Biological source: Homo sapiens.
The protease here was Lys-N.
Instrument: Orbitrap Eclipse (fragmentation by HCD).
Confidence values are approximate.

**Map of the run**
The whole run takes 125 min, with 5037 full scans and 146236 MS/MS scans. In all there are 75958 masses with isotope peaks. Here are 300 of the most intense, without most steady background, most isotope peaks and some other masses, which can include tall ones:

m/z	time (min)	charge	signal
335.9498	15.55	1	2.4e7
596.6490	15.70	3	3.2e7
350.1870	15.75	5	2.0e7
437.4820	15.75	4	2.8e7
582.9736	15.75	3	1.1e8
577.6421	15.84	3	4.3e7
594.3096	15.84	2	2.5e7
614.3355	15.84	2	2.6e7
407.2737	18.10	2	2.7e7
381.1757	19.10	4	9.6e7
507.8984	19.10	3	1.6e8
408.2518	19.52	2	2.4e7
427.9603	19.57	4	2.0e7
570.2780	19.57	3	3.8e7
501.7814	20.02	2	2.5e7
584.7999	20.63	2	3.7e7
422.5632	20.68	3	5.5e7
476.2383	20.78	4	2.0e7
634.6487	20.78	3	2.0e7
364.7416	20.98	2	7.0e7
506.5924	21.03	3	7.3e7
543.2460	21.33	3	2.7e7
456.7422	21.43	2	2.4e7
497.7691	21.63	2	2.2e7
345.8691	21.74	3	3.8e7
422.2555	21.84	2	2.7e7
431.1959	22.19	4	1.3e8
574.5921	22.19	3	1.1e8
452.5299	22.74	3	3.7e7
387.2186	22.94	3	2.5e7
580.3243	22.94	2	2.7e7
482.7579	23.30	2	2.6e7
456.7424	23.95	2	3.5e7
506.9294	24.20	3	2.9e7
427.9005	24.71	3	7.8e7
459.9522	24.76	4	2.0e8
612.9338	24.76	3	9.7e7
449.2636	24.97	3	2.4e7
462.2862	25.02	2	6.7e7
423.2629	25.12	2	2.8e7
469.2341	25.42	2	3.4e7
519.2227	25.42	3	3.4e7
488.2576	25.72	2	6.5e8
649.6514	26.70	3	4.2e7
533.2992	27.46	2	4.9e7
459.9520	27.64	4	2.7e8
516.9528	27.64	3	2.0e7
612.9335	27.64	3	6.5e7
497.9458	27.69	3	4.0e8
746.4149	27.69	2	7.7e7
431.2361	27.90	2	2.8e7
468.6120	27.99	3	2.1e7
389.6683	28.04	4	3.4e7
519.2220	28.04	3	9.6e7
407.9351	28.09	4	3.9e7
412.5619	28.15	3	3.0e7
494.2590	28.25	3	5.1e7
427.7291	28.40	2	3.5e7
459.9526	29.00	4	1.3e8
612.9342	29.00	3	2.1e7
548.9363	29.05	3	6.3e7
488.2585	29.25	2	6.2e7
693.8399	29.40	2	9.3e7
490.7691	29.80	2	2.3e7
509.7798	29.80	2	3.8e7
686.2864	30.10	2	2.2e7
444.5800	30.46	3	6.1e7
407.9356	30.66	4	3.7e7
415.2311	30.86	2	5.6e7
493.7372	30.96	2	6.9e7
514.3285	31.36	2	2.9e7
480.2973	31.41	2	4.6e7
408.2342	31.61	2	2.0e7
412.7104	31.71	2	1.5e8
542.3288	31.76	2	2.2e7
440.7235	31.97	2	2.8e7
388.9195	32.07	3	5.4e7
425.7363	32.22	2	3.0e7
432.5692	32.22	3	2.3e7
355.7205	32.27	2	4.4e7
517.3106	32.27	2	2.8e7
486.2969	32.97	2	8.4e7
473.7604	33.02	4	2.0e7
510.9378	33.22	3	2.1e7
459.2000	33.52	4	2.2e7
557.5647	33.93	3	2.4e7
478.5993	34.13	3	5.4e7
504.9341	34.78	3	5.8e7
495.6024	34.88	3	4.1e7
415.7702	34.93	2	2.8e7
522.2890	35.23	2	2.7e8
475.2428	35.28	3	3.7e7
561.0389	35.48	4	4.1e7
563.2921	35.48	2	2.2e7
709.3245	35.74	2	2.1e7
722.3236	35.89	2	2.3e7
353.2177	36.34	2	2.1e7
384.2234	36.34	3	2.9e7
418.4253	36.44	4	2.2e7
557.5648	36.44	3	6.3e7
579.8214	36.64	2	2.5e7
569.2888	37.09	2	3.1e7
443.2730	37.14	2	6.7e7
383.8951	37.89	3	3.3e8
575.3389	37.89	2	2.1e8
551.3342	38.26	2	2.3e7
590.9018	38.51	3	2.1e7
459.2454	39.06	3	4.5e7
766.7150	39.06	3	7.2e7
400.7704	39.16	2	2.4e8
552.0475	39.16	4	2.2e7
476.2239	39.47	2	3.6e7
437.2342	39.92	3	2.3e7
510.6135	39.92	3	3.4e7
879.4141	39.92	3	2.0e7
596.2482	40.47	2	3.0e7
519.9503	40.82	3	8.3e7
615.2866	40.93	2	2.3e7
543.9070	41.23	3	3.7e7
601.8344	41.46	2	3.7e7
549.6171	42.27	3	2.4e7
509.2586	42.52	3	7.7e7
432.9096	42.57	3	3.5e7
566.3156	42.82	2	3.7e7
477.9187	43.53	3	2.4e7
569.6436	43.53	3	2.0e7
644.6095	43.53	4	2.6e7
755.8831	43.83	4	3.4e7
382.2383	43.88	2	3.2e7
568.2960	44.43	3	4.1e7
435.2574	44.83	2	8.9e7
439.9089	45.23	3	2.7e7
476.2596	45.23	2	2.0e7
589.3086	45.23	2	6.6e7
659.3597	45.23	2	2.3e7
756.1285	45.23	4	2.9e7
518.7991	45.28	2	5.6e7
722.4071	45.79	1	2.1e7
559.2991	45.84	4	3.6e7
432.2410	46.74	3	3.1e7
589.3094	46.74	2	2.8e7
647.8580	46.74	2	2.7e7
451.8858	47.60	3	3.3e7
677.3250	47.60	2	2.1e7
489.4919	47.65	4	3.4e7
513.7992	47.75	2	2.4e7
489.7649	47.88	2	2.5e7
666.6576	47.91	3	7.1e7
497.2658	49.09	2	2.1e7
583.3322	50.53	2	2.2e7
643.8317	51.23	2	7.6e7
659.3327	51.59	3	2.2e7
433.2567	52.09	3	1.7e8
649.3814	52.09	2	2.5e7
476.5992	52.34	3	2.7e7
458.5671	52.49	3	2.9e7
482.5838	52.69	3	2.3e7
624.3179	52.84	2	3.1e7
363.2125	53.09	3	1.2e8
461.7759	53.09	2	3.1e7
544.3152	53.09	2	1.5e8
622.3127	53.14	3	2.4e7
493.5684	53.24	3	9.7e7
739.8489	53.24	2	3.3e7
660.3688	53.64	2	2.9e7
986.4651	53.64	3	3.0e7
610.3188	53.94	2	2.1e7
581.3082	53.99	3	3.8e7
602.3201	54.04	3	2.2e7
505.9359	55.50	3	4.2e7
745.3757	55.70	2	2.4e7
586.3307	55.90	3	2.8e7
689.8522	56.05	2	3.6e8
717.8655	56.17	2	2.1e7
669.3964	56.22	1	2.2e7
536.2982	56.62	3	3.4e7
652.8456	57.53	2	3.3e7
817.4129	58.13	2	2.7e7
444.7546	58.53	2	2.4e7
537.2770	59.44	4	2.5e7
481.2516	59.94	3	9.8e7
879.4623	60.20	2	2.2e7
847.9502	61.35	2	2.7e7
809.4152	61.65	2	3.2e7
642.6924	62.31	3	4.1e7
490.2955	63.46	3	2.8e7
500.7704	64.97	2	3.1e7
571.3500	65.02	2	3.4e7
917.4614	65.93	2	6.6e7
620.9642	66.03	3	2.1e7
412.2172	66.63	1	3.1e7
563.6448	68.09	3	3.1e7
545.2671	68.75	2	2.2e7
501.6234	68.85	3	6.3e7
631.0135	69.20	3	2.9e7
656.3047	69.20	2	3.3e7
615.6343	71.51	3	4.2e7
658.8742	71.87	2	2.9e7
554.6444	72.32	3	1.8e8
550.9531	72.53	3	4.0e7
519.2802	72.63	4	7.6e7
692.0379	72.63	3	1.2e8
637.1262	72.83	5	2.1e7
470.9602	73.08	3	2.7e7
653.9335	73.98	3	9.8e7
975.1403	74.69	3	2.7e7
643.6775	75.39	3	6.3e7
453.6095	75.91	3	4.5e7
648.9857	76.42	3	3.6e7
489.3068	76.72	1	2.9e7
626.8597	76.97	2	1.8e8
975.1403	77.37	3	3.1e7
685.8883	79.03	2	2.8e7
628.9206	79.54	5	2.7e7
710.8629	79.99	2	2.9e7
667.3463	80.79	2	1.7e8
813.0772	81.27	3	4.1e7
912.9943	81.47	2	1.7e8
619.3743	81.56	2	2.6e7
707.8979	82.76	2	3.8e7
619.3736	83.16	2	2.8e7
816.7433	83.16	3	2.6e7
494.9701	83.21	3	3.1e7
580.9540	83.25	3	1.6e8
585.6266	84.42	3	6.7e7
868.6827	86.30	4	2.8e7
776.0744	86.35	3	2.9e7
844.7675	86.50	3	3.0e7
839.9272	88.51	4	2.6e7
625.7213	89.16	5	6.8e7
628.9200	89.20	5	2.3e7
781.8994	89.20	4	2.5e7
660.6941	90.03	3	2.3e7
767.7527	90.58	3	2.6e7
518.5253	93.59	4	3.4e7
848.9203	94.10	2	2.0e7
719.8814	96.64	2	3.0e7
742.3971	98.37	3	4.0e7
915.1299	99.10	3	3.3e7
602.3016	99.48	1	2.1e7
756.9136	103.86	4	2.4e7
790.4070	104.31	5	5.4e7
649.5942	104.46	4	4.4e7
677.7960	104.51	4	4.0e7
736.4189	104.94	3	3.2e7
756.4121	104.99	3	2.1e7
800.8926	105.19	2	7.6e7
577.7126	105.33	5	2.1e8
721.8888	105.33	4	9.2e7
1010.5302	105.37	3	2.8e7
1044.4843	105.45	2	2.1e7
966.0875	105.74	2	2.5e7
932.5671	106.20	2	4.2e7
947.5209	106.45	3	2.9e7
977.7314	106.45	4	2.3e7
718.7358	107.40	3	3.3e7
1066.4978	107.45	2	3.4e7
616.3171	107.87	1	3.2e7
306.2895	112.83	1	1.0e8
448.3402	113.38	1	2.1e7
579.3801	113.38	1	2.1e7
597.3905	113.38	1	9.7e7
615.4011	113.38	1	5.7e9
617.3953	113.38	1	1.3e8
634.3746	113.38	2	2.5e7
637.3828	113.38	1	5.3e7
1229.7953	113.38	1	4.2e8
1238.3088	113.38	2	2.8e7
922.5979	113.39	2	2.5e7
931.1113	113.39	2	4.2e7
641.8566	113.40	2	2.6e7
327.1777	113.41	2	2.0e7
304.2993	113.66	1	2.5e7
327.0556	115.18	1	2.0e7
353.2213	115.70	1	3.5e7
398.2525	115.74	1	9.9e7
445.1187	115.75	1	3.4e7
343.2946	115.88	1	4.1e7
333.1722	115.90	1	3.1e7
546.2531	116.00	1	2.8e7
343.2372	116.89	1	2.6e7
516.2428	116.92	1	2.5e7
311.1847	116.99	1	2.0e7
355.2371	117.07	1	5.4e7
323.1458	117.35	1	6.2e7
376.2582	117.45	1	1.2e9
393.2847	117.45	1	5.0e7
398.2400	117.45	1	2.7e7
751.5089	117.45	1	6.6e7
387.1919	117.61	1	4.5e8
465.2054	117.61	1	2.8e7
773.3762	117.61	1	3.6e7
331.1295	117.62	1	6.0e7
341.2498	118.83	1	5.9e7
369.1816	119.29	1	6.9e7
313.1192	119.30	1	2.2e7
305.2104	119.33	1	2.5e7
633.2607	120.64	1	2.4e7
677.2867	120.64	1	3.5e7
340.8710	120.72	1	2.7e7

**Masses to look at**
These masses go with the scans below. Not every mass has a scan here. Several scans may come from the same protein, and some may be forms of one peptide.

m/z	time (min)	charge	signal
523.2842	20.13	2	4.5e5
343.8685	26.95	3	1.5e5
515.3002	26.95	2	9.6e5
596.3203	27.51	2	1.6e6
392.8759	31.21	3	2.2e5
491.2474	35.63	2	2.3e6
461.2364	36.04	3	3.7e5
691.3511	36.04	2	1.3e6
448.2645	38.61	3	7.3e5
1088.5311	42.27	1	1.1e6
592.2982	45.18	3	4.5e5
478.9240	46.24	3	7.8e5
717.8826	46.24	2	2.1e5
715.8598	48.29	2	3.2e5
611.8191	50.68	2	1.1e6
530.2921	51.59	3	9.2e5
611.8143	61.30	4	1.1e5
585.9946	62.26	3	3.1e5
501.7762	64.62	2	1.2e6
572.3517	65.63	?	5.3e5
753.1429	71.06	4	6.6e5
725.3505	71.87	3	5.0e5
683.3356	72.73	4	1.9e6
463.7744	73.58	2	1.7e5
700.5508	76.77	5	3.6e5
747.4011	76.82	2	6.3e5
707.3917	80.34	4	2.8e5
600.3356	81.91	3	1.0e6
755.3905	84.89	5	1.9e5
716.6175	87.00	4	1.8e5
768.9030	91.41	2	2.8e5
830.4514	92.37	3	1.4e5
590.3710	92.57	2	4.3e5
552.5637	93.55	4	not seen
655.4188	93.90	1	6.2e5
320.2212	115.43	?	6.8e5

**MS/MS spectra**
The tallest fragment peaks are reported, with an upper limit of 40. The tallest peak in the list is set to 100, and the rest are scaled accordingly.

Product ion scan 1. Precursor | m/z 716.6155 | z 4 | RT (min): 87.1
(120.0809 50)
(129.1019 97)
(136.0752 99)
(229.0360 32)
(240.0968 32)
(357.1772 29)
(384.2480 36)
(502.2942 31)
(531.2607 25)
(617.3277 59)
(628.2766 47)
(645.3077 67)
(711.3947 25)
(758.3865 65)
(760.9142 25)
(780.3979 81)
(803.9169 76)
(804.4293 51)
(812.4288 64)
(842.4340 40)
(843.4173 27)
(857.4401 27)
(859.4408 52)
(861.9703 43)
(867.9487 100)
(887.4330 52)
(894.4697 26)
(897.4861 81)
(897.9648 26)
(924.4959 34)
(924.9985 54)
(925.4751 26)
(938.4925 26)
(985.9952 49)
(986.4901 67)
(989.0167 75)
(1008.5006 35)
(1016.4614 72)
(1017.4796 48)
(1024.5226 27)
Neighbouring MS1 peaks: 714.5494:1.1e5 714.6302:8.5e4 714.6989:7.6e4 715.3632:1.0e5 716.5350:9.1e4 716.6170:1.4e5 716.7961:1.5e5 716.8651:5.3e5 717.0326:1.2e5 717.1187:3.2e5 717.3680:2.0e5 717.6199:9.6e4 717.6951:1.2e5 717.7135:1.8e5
Ion assignments:
502.2942	y(4)+
617.3277	y(5)+ +D
780.3979	y(6)+ +Y
1008.5006	y(8)+ +DL
803.9169	y(13)++
867.9487	y(14)++ +Q
924.4959	y(15)++ +L
989.0167	y(16)++ +E
531.2607	b(4)+
645.3077	b(5)+ +N
758.3865	b(6)+ +L
887.4330	b(7)+ +E
1016.4614	b(8)+ +E
985.9952	b(16)++
129.1019	y(1)-H2O+
859.4408	y(14)-NH3++
628.2766	b(5)-NH3+
357.1772	IEN internal
136.0752	immonium Y
924.9985	y(15)++ M+1
986.4901	b(16)++ M+1
Plausible peptides:
1) KC(cam)IENLEELQSLRELDLYDNQIK (0.99)

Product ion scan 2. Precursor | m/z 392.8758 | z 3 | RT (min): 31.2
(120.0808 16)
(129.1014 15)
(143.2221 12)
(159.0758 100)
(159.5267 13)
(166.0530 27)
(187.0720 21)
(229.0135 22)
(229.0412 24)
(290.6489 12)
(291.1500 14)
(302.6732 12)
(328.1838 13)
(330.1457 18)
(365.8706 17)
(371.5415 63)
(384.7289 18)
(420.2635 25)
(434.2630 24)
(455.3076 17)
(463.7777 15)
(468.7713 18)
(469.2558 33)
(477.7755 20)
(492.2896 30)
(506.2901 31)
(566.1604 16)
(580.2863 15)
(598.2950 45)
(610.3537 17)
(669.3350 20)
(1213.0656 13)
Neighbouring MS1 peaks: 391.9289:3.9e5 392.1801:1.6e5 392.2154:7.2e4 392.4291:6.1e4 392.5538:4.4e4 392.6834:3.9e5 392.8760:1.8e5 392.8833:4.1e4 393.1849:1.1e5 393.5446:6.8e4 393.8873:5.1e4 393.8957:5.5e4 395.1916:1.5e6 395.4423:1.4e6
Ion assignments: no ion series assigned
Plausible peptides: unidentified

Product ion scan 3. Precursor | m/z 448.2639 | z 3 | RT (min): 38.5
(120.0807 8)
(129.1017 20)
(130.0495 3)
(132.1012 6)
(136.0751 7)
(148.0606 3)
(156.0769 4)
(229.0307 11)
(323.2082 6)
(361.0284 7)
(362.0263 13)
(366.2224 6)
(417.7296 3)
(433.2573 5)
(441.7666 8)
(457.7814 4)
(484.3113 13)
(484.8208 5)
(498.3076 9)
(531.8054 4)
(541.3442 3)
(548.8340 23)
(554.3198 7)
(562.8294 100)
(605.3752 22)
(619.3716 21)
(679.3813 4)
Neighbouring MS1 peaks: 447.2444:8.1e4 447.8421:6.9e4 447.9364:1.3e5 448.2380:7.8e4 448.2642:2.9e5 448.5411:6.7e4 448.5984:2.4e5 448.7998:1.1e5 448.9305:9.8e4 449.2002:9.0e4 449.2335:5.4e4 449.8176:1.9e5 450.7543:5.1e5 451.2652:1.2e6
Ion assignments:
441.7666	b(7)++
498.3076	b(8)++ +L
562.8294	b(9)++ +E
619.3716	b(10)++ +L
433.2573	b(7)-NH3++
554.3198	b(9)-NH3++
Plausible peptides:
1) KERARLQLELS (0.90)

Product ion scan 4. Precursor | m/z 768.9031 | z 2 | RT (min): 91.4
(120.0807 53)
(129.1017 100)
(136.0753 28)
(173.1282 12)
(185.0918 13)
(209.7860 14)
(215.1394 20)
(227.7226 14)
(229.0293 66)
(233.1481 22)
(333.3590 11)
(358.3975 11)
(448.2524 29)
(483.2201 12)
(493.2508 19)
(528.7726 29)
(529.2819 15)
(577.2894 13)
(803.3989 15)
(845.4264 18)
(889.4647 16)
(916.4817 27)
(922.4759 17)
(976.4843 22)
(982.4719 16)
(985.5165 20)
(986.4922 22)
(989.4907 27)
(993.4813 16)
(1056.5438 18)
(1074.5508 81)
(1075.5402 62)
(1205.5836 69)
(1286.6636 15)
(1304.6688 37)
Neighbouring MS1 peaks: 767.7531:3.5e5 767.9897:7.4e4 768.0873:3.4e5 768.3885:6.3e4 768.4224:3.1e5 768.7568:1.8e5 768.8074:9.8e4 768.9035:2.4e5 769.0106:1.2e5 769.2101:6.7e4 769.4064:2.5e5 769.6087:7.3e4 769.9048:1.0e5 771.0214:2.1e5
Ion assignments:
233.1481	y(2)+ +LT
448.2524	b(4)+
803.3989	b(7)+ +PEE
916.4817	b(8)+ +I
1074.5508	b(10)+ +SA
1205.5836	b(11)+ +M
1304.6688	b(12)+ +V
215.1394	y(2)-H2O+
985.5165	b(9)-H2O+
986.4922	b(9)-NH3+
493.2508	b(9)-H2O++
1056.5438	b(10)-H2O+
528.7726	b(10)-H2O++
1286.6636	b(12)-H2O+
120.0807	immonium F
Plausible peptides:
1) KTFAPEEISAMVLT (0.90)

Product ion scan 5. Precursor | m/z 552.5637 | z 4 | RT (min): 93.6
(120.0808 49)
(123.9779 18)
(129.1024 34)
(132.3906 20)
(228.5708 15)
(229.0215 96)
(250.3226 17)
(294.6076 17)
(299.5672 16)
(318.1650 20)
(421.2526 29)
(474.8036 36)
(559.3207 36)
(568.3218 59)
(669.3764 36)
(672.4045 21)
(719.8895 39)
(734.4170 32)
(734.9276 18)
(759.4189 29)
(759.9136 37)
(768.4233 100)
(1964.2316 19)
Ion assignments:
421.2526	y(3)+ +VRF
568.3218	y(4)+ +F
669.3764	y(5)+ +T
719.8895	y(12)++
768.4233	y(13)++ +P
559.3207	b(5)+
672.4045	b(6)+ +L
734.4170	b(13)++
759.4189	y(13)-H2O++
759.9136	y(13)-NH3++
120.0808	immonium F
Plausible peptides:
1) KVM(ox)LALPSVRQIDATFVRF (0.90)

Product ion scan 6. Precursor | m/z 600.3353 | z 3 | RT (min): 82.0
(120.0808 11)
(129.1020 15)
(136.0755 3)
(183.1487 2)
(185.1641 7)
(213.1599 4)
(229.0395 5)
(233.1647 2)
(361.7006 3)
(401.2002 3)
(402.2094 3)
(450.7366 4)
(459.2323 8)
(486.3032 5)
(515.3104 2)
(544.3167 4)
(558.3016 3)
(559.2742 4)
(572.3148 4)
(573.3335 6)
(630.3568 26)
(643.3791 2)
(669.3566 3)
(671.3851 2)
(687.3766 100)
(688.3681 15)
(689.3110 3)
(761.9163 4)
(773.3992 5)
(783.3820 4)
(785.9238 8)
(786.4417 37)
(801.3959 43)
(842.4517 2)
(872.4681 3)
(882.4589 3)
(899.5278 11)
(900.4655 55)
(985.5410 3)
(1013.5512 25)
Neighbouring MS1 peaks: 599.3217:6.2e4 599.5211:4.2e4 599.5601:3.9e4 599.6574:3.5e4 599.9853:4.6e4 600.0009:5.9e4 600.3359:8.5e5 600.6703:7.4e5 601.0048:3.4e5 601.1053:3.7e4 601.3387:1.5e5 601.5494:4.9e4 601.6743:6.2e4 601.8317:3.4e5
Ion assignments:
486.3032	y(4)+
573.3335	y(5)+ +S
630.3568	y(6)+ +G
687.3766	y(7)+ +G
786.4417	y(8)+ +V
899.5278	y(9)+ +L
559.2742	b(5)+
801.3959	b(7)+ +EI
401.2002	b(7)++
900.4655	b(8)+ +V
450.7366	b(8)++
1013.5512	b(9)+ +L
785.9238	b(15)++
783.3820	b(7)-H2O+
882.4589	b(8)-H2O+
773.3992	a(7)+
872.4681	a(8)+
185.1641	IV-CO internal
213.1599	IV internal
402.2094	GSTR internal
Plausible peptides:
1) KSDIDEIVLVGGSTRIP (0.99)

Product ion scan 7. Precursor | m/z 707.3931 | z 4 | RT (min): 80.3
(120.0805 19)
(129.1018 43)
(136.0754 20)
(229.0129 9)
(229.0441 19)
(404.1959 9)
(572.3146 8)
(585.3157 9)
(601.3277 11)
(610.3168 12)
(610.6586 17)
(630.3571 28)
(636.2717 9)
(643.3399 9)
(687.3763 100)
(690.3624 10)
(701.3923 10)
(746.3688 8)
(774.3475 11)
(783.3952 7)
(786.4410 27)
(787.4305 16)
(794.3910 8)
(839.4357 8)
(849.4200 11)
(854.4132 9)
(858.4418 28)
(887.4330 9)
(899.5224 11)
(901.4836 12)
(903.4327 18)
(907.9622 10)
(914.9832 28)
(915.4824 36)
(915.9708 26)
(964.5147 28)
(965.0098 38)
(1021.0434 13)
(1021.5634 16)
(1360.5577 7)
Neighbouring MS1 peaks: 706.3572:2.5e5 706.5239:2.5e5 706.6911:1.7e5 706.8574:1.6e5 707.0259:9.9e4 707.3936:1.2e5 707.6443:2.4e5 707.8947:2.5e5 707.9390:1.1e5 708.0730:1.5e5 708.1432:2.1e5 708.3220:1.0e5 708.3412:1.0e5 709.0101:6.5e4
Relative to scan 6, the neutral mass is about 1027.56 Da heavier. Recurring here: that scan's y(6)+, y(7)+, y(8)+ and y(9)+. Shifted by that mass, divided by the ion's charge: scan 6's b(7)++ to 914.9832 (b(16)++ here), b(8)++ to 964.5147 (b(17)++ here).
Ion assignments:
630.3571	y(6)+
687.3763	y(7)+ +G
786.4410	y(8)+ +V
899.5224	y(9)+ +L
585.3157	b(5)+
858.4418	b(15)++
914.9832	b(16)++ +I
610.3168	b(16)+++
964.5147	b(17)++ +V
643.3399	b(17)+++
1021.0434	b(18)++ +L
849.4200	b(15)-H2O++
915.4824	b(16)++ M+1
965.0098	b(17)++ M+1
Plausible peptides:
1) KVLEDSDLKKSDIDEIVLVGGSTRIP (0.90)

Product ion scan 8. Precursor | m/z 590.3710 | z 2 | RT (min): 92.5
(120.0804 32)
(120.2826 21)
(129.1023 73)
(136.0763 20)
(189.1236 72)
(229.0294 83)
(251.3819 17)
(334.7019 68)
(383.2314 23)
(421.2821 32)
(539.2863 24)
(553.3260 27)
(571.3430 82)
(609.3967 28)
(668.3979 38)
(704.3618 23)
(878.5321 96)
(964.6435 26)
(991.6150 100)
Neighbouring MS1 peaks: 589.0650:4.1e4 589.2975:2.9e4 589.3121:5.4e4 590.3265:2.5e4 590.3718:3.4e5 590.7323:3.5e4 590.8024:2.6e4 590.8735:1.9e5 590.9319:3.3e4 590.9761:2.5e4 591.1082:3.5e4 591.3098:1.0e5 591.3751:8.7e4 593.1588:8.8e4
Ion assignments:
189.1236	y(2)+ +IG
609.3967	y(6)+
571.3430	b(5)+
668.3979	b(6)+ +P
334.7019	b(6)++
383.2314	b(7)++ +P
878.5321	b(8)+ +L
991.6150	b(9)+ +L
553.3260	b(5)-H2O+
421.2821	LPPL internal
Plausible peptides:
1) KIESLPPLLIG (0.99)

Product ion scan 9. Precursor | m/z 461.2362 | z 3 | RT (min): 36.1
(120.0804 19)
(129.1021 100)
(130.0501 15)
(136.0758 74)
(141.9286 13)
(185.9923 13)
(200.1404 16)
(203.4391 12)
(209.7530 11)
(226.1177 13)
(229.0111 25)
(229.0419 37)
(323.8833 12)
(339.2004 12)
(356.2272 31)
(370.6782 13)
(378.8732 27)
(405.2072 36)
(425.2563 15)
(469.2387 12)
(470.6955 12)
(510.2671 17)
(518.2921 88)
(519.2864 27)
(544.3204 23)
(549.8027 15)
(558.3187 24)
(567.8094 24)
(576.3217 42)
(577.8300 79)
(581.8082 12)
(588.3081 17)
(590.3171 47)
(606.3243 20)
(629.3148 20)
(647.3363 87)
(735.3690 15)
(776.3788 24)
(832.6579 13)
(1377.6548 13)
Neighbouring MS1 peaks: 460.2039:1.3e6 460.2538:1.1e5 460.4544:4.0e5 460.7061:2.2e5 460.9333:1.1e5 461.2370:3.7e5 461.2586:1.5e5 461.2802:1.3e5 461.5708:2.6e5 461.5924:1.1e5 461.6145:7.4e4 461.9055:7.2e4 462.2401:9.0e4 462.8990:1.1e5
Ion assignments:
405.2072	y(3)+ +RET
518.2921	y(4)+ +L
647.3363	y(5)+ +E
776.3788	y(6)+ +E
356.2272	b(3)+ +KNI
519.2864	b(4)+ +Y
606.3243	b(5)+ +S
735.3690	b(6)+ +E
629.3148	y(5)-H2O+
226.1177	b(2)-NH3+
339.2004	b(3)-NH3+
588.3081	b(5)-H2O+
136.0758	immonium Y
Plausible peptides:
1) KNIYSEELRET (0.99)

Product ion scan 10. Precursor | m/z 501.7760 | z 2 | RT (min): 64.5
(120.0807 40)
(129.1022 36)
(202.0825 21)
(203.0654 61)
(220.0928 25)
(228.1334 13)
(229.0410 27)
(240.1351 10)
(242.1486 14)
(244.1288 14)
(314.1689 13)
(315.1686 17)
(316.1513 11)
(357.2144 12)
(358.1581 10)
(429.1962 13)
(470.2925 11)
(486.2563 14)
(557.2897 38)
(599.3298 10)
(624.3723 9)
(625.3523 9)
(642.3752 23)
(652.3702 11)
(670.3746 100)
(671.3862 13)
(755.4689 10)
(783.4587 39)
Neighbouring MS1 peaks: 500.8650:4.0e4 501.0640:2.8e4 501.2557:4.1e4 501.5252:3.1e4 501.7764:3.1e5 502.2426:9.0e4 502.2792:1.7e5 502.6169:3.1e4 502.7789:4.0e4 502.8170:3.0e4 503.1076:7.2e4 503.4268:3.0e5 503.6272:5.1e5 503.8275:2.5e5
Ion assignments:
220.0928	y(2)+ +NS
244.1288	b(2)+ +KD
357.2144	b(3)+ +L
486.2563	b(4)+ +E
557.2897	b(5)+ +A
670.3746	b(6)+ +L
783.4587	b(7)+ +L
202.0825	y(2)-H2O+
203.0654	y(2)-NH3+
315.1686	y(3)-H2O+
316.1513	y(3)-NH3+
652.3702	b(6)-H2O+
755.4689	a(7)+
228.1334	LN internal
314.1689	LEA internal
358.1581	DLE internal
429.1962	DLEA internal
Plausible peptides:
1) KDLEALLNS (0.99)

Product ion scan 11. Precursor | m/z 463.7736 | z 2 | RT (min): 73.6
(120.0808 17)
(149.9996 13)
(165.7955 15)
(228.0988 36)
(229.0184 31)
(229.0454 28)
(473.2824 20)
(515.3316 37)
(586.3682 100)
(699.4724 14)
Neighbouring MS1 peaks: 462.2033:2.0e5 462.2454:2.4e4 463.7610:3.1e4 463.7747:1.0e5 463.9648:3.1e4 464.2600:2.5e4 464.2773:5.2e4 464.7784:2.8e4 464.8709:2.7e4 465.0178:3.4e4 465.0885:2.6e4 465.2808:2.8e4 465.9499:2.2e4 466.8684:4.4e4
Ion assignments:
515.3316	y(4)+
586.3682	y(5)+ +A
228.0988	b(2)+ +(ac)-AN
Plausible peptides:
1) (ac)-ANIAVQRI (0.90)

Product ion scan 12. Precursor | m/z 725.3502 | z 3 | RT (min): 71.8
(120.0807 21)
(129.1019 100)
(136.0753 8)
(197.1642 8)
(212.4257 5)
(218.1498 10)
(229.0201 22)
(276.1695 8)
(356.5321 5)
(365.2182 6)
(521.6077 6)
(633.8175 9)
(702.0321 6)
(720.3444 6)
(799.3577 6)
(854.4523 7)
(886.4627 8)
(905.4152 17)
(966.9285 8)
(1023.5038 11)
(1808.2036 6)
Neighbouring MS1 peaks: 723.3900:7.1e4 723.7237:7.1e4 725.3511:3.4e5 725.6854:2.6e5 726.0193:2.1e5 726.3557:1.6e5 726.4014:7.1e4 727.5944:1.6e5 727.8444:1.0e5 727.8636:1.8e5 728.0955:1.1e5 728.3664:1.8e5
Ion assignments:
218.1498	y(2)+ +KA
365.2182	y(3)+ +F
966.9285	y(16)++
886.4627	b(7)+
633.8175	b(10)++ +HQD
905.4152	b(15)++
120.0807	immonium F
Plausible peptides:
1) KIEWLESHQDADIEDFKA (0.90)

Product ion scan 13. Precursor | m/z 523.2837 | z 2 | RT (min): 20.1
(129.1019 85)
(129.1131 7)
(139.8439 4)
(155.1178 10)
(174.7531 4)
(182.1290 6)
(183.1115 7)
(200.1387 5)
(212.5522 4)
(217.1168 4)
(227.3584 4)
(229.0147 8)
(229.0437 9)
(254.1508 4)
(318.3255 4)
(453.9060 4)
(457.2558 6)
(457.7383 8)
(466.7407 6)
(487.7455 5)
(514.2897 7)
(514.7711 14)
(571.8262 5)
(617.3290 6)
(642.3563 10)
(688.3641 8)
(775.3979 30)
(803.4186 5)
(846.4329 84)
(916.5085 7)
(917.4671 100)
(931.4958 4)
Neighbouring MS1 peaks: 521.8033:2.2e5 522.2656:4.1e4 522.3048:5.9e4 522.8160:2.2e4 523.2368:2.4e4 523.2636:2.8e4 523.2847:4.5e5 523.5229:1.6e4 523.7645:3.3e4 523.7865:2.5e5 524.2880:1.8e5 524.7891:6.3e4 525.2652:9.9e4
Ion assignments:
617.3290	y(5)+
688.3641	y(6)+ +A
775.3979	y(7)+ +S
846.4329	y(8)+ +A
917.4671	y(9)+ +A
200.1387	b(2)+ +KA
457.7383	b(9)++
182.1290	b(2)-H2O+
183.1115	b(2)-NH3+
254.1508	b(3)-NH3+
514.2897	precursor-H2O++
514.7711	precursor-NH3++
129.1131	immonium R
Plausible peptides:
1) KAASAAREEL (0.99)

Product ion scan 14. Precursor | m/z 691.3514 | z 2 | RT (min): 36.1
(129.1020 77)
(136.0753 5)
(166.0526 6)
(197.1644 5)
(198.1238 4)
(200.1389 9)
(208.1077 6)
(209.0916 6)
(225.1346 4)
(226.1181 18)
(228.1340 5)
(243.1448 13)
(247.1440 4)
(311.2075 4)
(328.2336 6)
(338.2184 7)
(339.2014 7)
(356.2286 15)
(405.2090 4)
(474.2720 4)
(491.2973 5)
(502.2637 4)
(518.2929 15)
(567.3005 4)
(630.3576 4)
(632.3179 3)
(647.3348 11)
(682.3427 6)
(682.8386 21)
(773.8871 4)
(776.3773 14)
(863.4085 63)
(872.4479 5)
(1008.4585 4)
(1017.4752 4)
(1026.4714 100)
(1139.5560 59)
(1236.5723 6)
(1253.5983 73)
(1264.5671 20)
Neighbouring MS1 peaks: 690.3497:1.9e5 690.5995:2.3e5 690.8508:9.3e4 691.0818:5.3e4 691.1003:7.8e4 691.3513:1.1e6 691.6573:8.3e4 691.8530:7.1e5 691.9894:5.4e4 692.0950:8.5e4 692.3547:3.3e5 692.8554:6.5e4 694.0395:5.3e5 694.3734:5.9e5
The same neutral mass as scan 9, in a different charge state and at about the same time. Recurring here: scan 9's b(3)+, y(3)+, y(4)+, y(5)+ and y(6)+.
Ion assignments:
405.2090	y(3)+ +RET
518.2929	y(4)+ +L
647.3348	y(5)+ +E
776.3773	y(6)+ +E
863.4085	y(7)+ +S
1026.4714	y(8)+ +Y
1139.5560	y(9)+ +I
1253.5983	y(10)+ +N
243.1448	b(2)+ +KN
356.2286	b(3)+ +I
567.3005	b(9)++
1008.4585	y(8)-H2O+
1236.5723	y(10)-NH3+
225.1346	b(2)-H2O+
226.1181	b(2)-NH3+
338.2184	b(3)-H2O+
339.2014	b(3)-NH3+
502.2637	b(4)-NH3+
328.2336	a(3)+
682.3427	precursor-H2O++
682.8386	precursor-NH3++
200.1389	NI-CO internal
228.1340	NI internal
136.0753	immonium Y
Plausible peptides:
1) KNIYSEELRET (0.99)

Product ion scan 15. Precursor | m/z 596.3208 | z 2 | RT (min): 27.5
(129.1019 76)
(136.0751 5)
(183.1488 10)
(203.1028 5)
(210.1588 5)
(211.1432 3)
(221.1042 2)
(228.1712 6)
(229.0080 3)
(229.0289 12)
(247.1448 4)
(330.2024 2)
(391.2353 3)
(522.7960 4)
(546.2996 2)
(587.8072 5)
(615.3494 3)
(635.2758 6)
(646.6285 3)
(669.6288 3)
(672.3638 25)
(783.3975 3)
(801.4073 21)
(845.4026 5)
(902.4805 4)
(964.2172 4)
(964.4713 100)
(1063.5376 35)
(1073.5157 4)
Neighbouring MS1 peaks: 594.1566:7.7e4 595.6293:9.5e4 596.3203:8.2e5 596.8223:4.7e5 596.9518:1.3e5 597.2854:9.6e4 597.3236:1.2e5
Ion assignments:
330.2024	y(3)+ +PLT
615.3494	y(5)+ +ER
672.3638	y(6)+ +G
801.4073	y(7)+ +E
964.4713	y(8)+ +Y
1063.5376	y(9)+ +V
228.1712	b(2)+ +KV
391.2353	b(3)+ +Y
783.3975	y(7)-H2O+
210.1588	b(2)-H2O+
211.1432	b(2)-NH3+
845.4026	b(7)-NH3+
587.8072	precursor-NH3++
136.0751	immonium Y
Plausible peptides:
1) KVYEGERPLT (0.99)

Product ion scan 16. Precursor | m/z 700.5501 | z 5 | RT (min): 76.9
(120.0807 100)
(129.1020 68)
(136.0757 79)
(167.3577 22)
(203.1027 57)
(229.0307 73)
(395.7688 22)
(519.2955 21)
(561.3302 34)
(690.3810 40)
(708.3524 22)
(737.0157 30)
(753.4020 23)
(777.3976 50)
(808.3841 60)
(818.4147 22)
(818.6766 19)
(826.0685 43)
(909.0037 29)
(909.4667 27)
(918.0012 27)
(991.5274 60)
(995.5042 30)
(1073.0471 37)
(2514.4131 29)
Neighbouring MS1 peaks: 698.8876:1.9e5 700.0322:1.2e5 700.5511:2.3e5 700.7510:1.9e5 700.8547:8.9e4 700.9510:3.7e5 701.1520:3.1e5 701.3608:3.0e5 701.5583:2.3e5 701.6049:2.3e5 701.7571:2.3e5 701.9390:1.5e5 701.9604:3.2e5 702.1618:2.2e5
Ion assignments:
561.3302	y(5)+
690.3810	y(6)+ +E
777.3976	y(7)+ +S
753.4020	b(13)++
918.0012	b(16)++ +IES
991.5274	b(17)++ +F
1073.0471	b(18)++ +Y
909.0037	b(16)-H2O++
909.4667	b(16)-NH3++
120.0807	immonium F
136.0757	immonium Y
Plausible peptides:
1) KRALSSQHQARIEIESFYEGEDFSETLTRA (0.60)

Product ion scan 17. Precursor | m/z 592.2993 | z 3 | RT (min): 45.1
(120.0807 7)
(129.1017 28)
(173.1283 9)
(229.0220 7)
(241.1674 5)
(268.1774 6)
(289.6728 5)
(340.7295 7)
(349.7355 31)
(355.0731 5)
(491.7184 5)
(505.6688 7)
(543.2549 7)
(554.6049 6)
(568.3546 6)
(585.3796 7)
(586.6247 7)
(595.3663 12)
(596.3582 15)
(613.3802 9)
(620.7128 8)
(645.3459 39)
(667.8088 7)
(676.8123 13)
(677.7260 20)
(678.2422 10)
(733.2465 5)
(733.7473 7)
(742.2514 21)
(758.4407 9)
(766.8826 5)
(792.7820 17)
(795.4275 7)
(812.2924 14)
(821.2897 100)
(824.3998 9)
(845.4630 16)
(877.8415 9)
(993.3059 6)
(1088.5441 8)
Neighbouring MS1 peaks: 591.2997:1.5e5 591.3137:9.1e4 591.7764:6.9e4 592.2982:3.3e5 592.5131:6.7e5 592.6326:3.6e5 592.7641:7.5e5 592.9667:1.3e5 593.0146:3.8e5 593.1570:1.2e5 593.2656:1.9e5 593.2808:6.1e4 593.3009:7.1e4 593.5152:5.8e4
Ion assignments:
645.3459	y(5)+
758.4407	y(6)+ +L
845.4630	y(7)+ +S
1088.5441	y(9)+ +DQ
766.8826	y(13)++
586.6247	precursor-NH3+++
Plausible peptides:
1) KNNSDKDQSLGNWRI (0.90)

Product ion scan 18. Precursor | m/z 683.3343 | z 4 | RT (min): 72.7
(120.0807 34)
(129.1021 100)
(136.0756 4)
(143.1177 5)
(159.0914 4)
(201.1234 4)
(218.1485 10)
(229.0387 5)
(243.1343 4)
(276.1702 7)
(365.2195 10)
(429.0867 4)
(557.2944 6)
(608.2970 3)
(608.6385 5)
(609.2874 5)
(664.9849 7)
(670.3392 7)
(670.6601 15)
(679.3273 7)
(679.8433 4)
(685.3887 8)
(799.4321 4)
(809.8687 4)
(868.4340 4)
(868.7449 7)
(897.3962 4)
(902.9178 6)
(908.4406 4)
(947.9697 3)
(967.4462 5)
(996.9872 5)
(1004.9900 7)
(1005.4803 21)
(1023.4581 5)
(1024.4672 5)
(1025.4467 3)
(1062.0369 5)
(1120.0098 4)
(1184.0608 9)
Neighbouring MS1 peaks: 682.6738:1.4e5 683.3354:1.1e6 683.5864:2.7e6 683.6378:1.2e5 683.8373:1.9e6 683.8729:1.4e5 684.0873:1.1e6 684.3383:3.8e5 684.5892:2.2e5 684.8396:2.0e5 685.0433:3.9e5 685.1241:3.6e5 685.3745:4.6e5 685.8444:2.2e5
Ion assignments:
218.1485	y(2)+ +KA
365.2195	y(3)+ +F
609.2874	y(5)+ +ED
908.4406	y(8)+ +ADI
1023.4581	y(9)+ +D
557.2944	b(5)+
685.3887	b(6)+ +K
608.2970	b(15)+++
1004.9900	b(17)++ +AD
201.1234	y(2)-NH3+
120.0807	immonium F
159.0914	immonium W
1024.4672	y(9)+ M+1
Plausible peptides:
1) KAVEEKIEWLESHQDADIEDFKA (0.90)

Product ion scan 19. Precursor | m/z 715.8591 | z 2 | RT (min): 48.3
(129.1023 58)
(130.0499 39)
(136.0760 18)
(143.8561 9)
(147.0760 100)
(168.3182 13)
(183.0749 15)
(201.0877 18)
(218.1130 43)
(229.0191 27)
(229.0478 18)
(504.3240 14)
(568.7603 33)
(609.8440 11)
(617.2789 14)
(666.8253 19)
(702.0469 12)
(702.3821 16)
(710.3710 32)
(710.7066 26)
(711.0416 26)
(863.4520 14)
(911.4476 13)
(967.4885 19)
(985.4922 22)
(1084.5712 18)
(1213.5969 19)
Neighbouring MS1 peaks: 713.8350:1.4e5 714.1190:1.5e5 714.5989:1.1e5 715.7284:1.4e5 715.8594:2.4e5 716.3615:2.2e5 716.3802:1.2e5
Ion assignments:
147.0760	y(1)+ +Q
218.1130	y(2)+ +A
504.3240	b(4)+
985.4922	b(9)+
1084.5712	b(10)+ +V
1213.5969	b(11)+ +E
130.0499	y(1)-NH3+
201.0877	y(2)-NH3+
967.4885	b(9)-H2O+
136.0760	immonium Y
Plausible peptides:
1) KVYIYSSGSVEAQ (0.90)

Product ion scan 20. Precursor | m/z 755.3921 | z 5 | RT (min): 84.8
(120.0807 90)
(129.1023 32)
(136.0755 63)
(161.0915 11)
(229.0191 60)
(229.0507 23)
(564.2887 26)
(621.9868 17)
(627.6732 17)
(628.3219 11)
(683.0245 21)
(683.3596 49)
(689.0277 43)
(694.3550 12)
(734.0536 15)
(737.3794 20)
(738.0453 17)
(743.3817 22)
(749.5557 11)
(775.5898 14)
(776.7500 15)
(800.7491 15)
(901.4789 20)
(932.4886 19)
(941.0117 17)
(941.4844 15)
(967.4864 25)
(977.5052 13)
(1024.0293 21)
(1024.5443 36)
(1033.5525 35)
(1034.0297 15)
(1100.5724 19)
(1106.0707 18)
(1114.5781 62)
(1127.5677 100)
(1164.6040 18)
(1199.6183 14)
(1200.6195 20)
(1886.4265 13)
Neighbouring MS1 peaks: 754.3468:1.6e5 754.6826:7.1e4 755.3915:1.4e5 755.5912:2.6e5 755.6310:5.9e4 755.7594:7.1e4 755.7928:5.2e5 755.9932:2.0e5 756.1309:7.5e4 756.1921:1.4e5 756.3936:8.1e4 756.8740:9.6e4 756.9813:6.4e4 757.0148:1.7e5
Ion assignments:
161.0915	y(2)+ +AA
901.4789	y(9)+
1127.5677	y(11)+ +PE
564.2887	y(11)++
941.0117	b(17)++
627.6732	b(17)+++
689.0277	b(19)+++ +PS
1114.5781	b(20)++ +Y
743.3817	b(20)+++
1199.6183	b(22)++ +VA
932.4886	b(17)-NH3++
1024.0293	b(19)-H2O++
1024.5443	b(19)-NH3++
1106.0707	b(20)-NH3++
120.0807	immonium F
136.0755	immonium Y
Plausible peptides:
1) KN(deam)GRVEIIANDQGNRITPSYVAFTPEGERLIGDAA (0.35)
2) KNGRVEIIAN(deam)DQGNRITPSYVAFTPEGERLIGDAA (0.05)
3) KNGRVEIIANDQGN(deam)RITPSYVAFTPEGERLIGDAA (0.05)

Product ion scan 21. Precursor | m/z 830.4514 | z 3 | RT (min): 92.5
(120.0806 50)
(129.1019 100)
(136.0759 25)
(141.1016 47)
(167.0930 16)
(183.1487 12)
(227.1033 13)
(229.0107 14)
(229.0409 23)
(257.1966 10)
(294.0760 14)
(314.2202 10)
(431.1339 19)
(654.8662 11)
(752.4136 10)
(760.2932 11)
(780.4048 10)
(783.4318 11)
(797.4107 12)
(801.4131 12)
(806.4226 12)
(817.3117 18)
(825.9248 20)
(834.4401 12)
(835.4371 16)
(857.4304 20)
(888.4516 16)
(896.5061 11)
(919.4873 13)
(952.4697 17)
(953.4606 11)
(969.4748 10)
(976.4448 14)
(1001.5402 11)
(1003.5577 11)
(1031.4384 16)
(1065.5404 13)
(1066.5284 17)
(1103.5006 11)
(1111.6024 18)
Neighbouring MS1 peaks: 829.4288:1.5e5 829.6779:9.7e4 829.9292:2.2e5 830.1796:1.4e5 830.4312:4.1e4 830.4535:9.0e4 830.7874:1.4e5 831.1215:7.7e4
Ion assignments:
952.4697	y(8)+
1065.5404	y(9)+ +L
797.4107	y(14)++
783.4318	b(7)+
896.5061	b(8)+ +L
1111.6024	b(10)+ +TN
801.4131	y(7)-CH4SO+
888.4516	y(8)-CH4SO+
654.8662	b(12)-NH3++
Plausible peptides:
1) KLQNLDALTNLTVLSM(ox)QSNRLT (0.60)

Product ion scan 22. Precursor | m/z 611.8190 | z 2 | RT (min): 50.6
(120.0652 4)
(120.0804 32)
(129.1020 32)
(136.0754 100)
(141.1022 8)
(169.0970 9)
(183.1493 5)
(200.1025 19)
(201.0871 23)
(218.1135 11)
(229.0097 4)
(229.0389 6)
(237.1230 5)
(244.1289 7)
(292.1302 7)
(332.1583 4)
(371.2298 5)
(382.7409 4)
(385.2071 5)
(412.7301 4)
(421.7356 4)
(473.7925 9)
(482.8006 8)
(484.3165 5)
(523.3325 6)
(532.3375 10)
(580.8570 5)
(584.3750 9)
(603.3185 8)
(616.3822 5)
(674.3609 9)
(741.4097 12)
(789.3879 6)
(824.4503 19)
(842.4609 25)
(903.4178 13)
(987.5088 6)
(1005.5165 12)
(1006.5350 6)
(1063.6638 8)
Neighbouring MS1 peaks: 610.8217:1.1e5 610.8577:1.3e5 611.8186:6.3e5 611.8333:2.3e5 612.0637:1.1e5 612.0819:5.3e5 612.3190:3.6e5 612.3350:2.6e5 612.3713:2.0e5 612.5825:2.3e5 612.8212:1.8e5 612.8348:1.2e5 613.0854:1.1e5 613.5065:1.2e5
Ion assignments:
218.1135	y(2)+ +QA
371.2298	b(3)+ +KLE
484.3165	b(4)+ +L
741.4097	b(6)+ +EQ
842.4609	b(7)+ +T
421.7356	b(7)++
1005.5165	b(8)+ +Y
200.1025	y(2)-H2O+
201.0871	y(2)-NH3+
824.4503	b(7)-H2O+
412.7301	b(7)-H2O++
987.5088	b(8)-H2O+
292.1302	YQ internal
136.0754	immonium Y
Plausible peptides:
1) KLELEQTYQA (0.99)
Probable co-eluting peptide: KKVTHAVVTVPAYFNDAQRQAT, charge 4, m/z 611.83; its peaks: y(1)+ 120.0652, y(5)+ 603.3185, y(6)+ 674.3609, y(7)+ 789.3879, b(10)+ 1063.6638

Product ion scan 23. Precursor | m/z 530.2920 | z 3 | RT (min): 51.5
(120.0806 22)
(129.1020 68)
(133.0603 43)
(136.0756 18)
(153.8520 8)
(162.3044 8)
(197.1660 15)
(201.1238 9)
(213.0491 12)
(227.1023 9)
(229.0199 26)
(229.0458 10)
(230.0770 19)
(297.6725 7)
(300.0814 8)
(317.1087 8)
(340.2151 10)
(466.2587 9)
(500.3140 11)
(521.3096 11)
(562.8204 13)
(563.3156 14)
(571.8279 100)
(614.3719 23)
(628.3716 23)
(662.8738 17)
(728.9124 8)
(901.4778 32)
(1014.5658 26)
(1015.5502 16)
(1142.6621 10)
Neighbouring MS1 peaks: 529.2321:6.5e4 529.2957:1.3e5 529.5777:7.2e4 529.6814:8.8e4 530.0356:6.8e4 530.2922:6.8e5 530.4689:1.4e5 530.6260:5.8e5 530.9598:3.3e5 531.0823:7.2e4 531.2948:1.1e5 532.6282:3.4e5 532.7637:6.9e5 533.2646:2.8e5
Ion assignments:
133.0603	y(1)+ +N
1142.6621	b(10)+
571.8279	b(10)++
628.3716	b(11)++ +L
728.9124	b(13)++ +SN
230.0770	y(2)-NH3+
317.1087	y(3)-NH3+
562.8204	b(10)-H2O++
563.3156	b(10)-NH3++
662.8738	b(12)-H2O++
201.1238	LS internal
Plausible peptides:
1) KLTSNLRTIDLSNN (0.60)

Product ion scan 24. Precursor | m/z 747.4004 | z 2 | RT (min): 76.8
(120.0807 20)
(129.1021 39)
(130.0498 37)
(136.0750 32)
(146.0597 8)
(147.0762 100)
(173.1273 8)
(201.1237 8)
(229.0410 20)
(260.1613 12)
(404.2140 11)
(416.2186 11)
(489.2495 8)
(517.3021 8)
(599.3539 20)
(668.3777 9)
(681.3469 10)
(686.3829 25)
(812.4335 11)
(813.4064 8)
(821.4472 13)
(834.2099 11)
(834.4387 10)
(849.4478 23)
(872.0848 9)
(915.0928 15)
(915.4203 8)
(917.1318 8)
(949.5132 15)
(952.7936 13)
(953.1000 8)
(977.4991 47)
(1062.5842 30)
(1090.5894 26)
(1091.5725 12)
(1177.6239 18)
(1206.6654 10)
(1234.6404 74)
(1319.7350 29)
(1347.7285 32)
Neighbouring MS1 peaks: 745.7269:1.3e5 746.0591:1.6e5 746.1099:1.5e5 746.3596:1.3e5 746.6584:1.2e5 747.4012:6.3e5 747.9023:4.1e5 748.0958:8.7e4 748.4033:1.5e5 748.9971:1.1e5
Ion assignments:
147.0762	y(1)+ +Q
260.1613	y(2)+ +L
404.2140	y(4)+ +SG
517.3021	y(5)+ +L
599.3539	b(5)+
686.3829	b(6)+ +S
849.4478	b(7)+ +Y
977.4991	b(8)+ +Q
489.2495	b(8)++
1090.5894	b(9)+ +L
1177.6239	b(10)+ +S
1234.6404	b(11)+ +G
1347.7285	b(12)+ +L
130.0498	y(1)-NH3+
668.3777	b(6)-H2O+
416.2186	b(7)-H2O++
821.4472	a(7)+
949.5132	a(8)+
1319.7350	a(12)+
173.1273	SL-CO internal
201.1237	SL internal
136.0750	immonium Y
Plausible peptides:
1) RLESLSYQLSGLQ (0.99)

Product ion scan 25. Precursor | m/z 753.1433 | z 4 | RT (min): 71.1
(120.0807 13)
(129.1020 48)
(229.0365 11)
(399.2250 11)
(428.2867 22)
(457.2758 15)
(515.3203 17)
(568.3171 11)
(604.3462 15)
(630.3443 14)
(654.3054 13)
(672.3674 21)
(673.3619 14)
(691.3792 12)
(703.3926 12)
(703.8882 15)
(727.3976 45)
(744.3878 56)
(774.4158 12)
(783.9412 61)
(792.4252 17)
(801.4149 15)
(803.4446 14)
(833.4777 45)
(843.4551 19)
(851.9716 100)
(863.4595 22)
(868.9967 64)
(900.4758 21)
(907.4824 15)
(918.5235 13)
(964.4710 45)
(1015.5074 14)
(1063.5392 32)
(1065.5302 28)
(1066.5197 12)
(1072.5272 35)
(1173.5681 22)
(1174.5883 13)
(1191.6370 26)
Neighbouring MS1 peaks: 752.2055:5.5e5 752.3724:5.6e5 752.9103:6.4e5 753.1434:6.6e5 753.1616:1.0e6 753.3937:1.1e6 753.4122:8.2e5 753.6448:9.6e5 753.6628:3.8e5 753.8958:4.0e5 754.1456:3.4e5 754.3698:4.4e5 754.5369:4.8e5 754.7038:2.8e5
Compared with scan 15, the neutral mass is about 1817.92 Da heavier. The peaks in common include that scan's y(6)+, y(7)+, y(8)+ and y(9)+.
Ion assignments:
672.3674	y(6)+
801.4149	y(7)+ +E
964.4710	y(8)+ +Y
1063.5392	y(9)+ +V
1191.6370	y(10)+ +K
703.3926	y(12)++ +TI
803.4446	y(14)++ +TV
851.9716	y(15)++ +P
568.3171	y(15)+++
457.2758	b(4)+
604.3462	b(5)+ +F
691.3792	b(6)+ +S
792.4252	b(7)+ +T
863.4595	b(8)+ +A
1065.5302	b(10)+ +SD
654.3054	b(12)++ +NQ
843.4551	y(15)-NH3++
907.4824	y(16)-NH3++
673.3619	b(6)-H2O+
774.4158	b(7)-H2O+
399.2250	PTVT internal
120.0807	immonium F
703.8882	y(12)++ M+1
Plausible peptides:
1) KSQIFSTASDNQPTVTIKVYEGERPLT (0.99)
Probable co-eluting peptide: KLIIVEGC(cam)QRQGAIVAVTGDGVNDSPALK, charge 4, m/z 752.91; its peaks: y(4)+ 428.2867, y(5)+ 515.3203, y(6)+ 630.3443, y(7)+ 744.3878, y(9)+ 900.4758, y(10)+ 1015.5074, y(11)+ 1072.5272, y(12)+ 1173.5681

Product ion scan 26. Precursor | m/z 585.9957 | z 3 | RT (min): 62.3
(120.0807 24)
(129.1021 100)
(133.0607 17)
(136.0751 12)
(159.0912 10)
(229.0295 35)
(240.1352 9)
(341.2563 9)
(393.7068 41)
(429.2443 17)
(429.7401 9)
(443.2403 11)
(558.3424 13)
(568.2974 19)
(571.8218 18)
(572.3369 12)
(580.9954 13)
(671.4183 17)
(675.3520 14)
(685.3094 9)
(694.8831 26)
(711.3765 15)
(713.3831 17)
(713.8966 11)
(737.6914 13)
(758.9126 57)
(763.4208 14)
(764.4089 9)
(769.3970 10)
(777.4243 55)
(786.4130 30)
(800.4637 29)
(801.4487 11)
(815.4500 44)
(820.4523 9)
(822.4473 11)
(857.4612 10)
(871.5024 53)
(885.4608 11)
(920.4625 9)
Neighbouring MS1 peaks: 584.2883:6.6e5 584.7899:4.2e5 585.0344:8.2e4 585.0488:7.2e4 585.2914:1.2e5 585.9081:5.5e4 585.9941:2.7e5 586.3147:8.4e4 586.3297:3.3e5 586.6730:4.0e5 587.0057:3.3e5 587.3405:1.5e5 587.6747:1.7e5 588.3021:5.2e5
Ion assignments:
558.3424	y(5)+
671.4183	y(6)+ +L
800.4637	y(7)+ +E
871.5024	y(8)+ +A
786.4130	b(7)+
393.7068	b(7)++
443.2403	b(8)++ +V
713.3831	b(13)++
777.4243	b(14)++ +Q
769.3970	b(7)-NH3+
Plausible peptides:
1) KRGLESDVAELRAQLA (0.90)

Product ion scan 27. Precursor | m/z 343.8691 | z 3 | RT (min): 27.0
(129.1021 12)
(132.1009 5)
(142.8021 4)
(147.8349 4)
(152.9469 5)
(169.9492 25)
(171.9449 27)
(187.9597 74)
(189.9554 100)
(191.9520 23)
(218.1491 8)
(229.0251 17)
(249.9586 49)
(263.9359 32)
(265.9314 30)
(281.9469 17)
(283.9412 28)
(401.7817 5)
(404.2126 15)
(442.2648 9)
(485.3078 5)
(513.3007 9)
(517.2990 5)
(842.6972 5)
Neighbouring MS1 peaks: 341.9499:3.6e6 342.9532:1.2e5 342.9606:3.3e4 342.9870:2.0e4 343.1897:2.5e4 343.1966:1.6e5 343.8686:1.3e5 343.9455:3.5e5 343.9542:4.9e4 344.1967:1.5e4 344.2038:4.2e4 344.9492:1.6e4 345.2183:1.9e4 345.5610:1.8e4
Ion assignments:
218.1491	y(2)+ +AK
404.2126	y(4)+ +GE
517.2990	y(5)+ +L
442.2648	b(4)+
513.3007	b(5)+ +A
129.1021	y(1)-H2O+
485.3078	a(5)+
Plausible peptides:
1) KLEAALGEAK (0.90)

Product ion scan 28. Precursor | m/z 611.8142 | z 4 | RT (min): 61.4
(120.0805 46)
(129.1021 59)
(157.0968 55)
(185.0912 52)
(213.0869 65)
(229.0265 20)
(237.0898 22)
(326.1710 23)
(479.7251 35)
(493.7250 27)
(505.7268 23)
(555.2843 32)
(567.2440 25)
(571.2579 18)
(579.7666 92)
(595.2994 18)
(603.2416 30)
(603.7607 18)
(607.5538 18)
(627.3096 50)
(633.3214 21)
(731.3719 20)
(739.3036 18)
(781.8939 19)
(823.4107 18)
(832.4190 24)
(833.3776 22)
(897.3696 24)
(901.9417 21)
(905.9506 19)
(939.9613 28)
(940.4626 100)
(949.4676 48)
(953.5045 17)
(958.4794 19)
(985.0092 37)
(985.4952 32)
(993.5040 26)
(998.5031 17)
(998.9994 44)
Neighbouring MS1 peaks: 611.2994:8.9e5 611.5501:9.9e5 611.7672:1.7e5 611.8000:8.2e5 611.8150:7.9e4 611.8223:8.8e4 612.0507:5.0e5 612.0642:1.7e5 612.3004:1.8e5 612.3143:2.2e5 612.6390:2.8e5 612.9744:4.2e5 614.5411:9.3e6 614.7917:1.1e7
Ion assignments:
993.5040	y(16)++
949.4676	y(15)-NH3++
985.0092	y(16)-NH3++
607.5538	precursor-NH3++++
Plausible peptides:
1) KMAQALEELRSQHDEQVRLY (0.60)

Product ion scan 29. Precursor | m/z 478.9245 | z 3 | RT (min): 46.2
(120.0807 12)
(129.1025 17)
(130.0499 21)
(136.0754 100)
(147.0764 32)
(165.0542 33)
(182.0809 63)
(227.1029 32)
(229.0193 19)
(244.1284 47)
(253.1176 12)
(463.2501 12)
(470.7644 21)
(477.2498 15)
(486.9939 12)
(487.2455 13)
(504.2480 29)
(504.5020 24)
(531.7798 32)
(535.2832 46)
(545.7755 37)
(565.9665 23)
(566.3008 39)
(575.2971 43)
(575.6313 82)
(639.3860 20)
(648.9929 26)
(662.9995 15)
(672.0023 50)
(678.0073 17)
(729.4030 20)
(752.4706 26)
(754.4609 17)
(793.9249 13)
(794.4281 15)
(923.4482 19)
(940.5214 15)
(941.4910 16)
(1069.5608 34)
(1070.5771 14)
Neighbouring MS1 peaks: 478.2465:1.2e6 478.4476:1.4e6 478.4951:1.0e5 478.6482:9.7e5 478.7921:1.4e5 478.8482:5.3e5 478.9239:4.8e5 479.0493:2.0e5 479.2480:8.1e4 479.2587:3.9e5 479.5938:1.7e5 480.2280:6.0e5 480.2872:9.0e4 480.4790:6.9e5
Ion assignments:
182.0809	y(1)+ +Y
253.1176	y(2)+ +A
754.4609	b(6)+
940.5214	b(8)+ +GE
470.7644	b(8)++
1069.5608	b(9)+ +E
535.2832	b(9)++
136.0754	immonium Y
Plausible peptides:
1) KRQVLEGEEIAY (0.99)

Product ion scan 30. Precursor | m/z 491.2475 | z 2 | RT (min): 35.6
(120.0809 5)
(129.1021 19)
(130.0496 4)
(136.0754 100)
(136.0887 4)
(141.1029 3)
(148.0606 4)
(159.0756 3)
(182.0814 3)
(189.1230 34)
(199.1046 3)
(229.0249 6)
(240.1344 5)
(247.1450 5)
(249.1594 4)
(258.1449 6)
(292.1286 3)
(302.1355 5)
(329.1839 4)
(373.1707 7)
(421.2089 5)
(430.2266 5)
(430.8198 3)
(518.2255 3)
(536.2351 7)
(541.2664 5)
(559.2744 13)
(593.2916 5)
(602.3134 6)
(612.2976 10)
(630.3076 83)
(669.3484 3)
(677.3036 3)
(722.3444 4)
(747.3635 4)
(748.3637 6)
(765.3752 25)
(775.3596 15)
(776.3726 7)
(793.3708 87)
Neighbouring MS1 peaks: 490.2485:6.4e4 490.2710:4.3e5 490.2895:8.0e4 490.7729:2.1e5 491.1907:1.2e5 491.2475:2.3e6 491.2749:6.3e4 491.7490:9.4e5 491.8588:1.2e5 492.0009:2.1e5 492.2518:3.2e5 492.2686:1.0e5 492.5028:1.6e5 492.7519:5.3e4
Ion assignments:
189.1230	y(2)+ +LG
258.1449	b(2)+ +KE
430.2266	b(4)+ +TA
559.2744	b(5)+ +E
630.3076	b(6)+ +A
793.3708	b(7)+ +Y
240.1344	b(2)-H2O+
541.2664	b(5)-H2O+
612.2976	b(6)-H2O+
775.3596	b(7)-H2O+
602.3134	a(6)+
765.3752	a(7)+
302.1355	ETA internal
373.1707	TAEA internal
136.0754	immonium Y
Plausible peptides:
1) KETAEAYLG (0.99)

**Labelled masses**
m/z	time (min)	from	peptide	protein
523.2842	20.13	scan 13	KAASAAREEL	LMNB2
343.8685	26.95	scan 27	KLEAALGEAK	LMNA
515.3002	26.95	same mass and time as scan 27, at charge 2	KLEAALGEAK	LMNA
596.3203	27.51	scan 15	KVYEGERPLT	HSPA5
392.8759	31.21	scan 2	no label	-
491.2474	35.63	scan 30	KETAEAYLG	HSPA5 (or a close relative)
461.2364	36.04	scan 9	KNIYSEELRET	LMNA
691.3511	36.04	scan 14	KNIYSEELRET	LMNA
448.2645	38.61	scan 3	KERARLQLELS	LMNA
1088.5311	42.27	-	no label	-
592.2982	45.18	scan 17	KNNSDKDQSLGNWRI	LMNB2
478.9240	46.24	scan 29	KRQVLEGEEIAY	LMNB2
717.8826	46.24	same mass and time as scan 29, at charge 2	KRQVLEGEEIAY	LMNB2
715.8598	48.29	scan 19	KVYIYSSGSVEAQ	ENOPH1
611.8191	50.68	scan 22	KLELEQTYQA	LMNB2
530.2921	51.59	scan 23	KLTSNLRTIDLSNN (uncertain)	LRRC57, if the peptide is right
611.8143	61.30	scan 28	KMAQALEELRSQHDEQVRLY (uncertain)	LMNB2, if the peptide is right
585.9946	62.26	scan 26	KRGLESDVAELRAQLA	LMNB2
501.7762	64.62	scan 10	KDLEALLNS	LMNA
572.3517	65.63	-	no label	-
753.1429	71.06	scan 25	KSQIFSTASDNQPTVTIKVYEGERPLT	HSPA5
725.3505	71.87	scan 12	KIEWLESHQDADIEDFKA	HSPA5
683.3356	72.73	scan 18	KAVEEKIEWLESHQDADIEDFKA	HSPA5
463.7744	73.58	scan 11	(ac)-ANIAVQRI	UBE2K
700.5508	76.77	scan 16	KRALSSQHQARIEIESFYEGEDFSETLTRA (uncertain)	HSPA5, if the peptide is right
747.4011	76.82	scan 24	RLESLSYQLSGLQ	LMNB2
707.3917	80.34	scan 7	KVLEDSDLKKSDIDEIVLVGGSTRIP	HSPA5
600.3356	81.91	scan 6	KSDIDEIVLVGGSTRIP	HSPA5
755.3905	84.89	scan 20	KN(deam)GRVEIIANDQGNRITPSYVAFTPEGERLIGDAA (only a guess)	HSPA5, if the peptide is right
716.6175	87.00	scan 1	KC(cam)IENLEELQSLRELDLYDNQIK	PPP1R7
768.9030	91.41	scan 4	KTFAPEEISAMVLT	HSPA5
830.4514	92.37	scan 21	KLQNLDALTNLTVLSM(ox)QSNRLT (uncertain)	PPP1R7, if the peptide is right
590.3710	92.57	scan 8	KIESLPPLLIG	LRRC57
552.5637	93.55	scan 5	KVM(ox)LALPSVRQIDATFVRF	PPP1R7
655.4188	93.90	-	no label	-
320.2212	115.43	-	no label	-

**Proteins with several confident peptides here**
- Scans 1 and 5: 2 peptides of Protein phosphatase 1 regulatory subunit 7 (PPP1R7, Q15435). These scans cover residues 111-133 and 342-360 of its 360 residues. Scan 21 may belong here too.
- Scans 3, 9, 10, 14 and 27: 4 peptides of Prelamin-A/C (LMNA, P02545). These scans cover residues 97-107, 135-143, 171-180 and 208-218 of its 664 residues.
- Scans 4, 6, 7, 12, 15, 18, 25 and 30: 8 peptides of Endoplasmic reticulum chaperone BiP (HSPA5, P11021). These scans cover residues 138-151, 154-162, 344-369, 447-473 and 596-618 of its 654 residues. 1 of the peptides could also come from a close relative. Scans 16 and 20 may belong here too.
- Scans 13, 17, 22, 24, 26 and 29: 6 peptides of Lamin-B2 (LMNB2, Q03252). These scans cover residues 170-185, 275-284, 298-307, 313-325 and 489-515 of its 620 residues. Scan 28 may belong here too.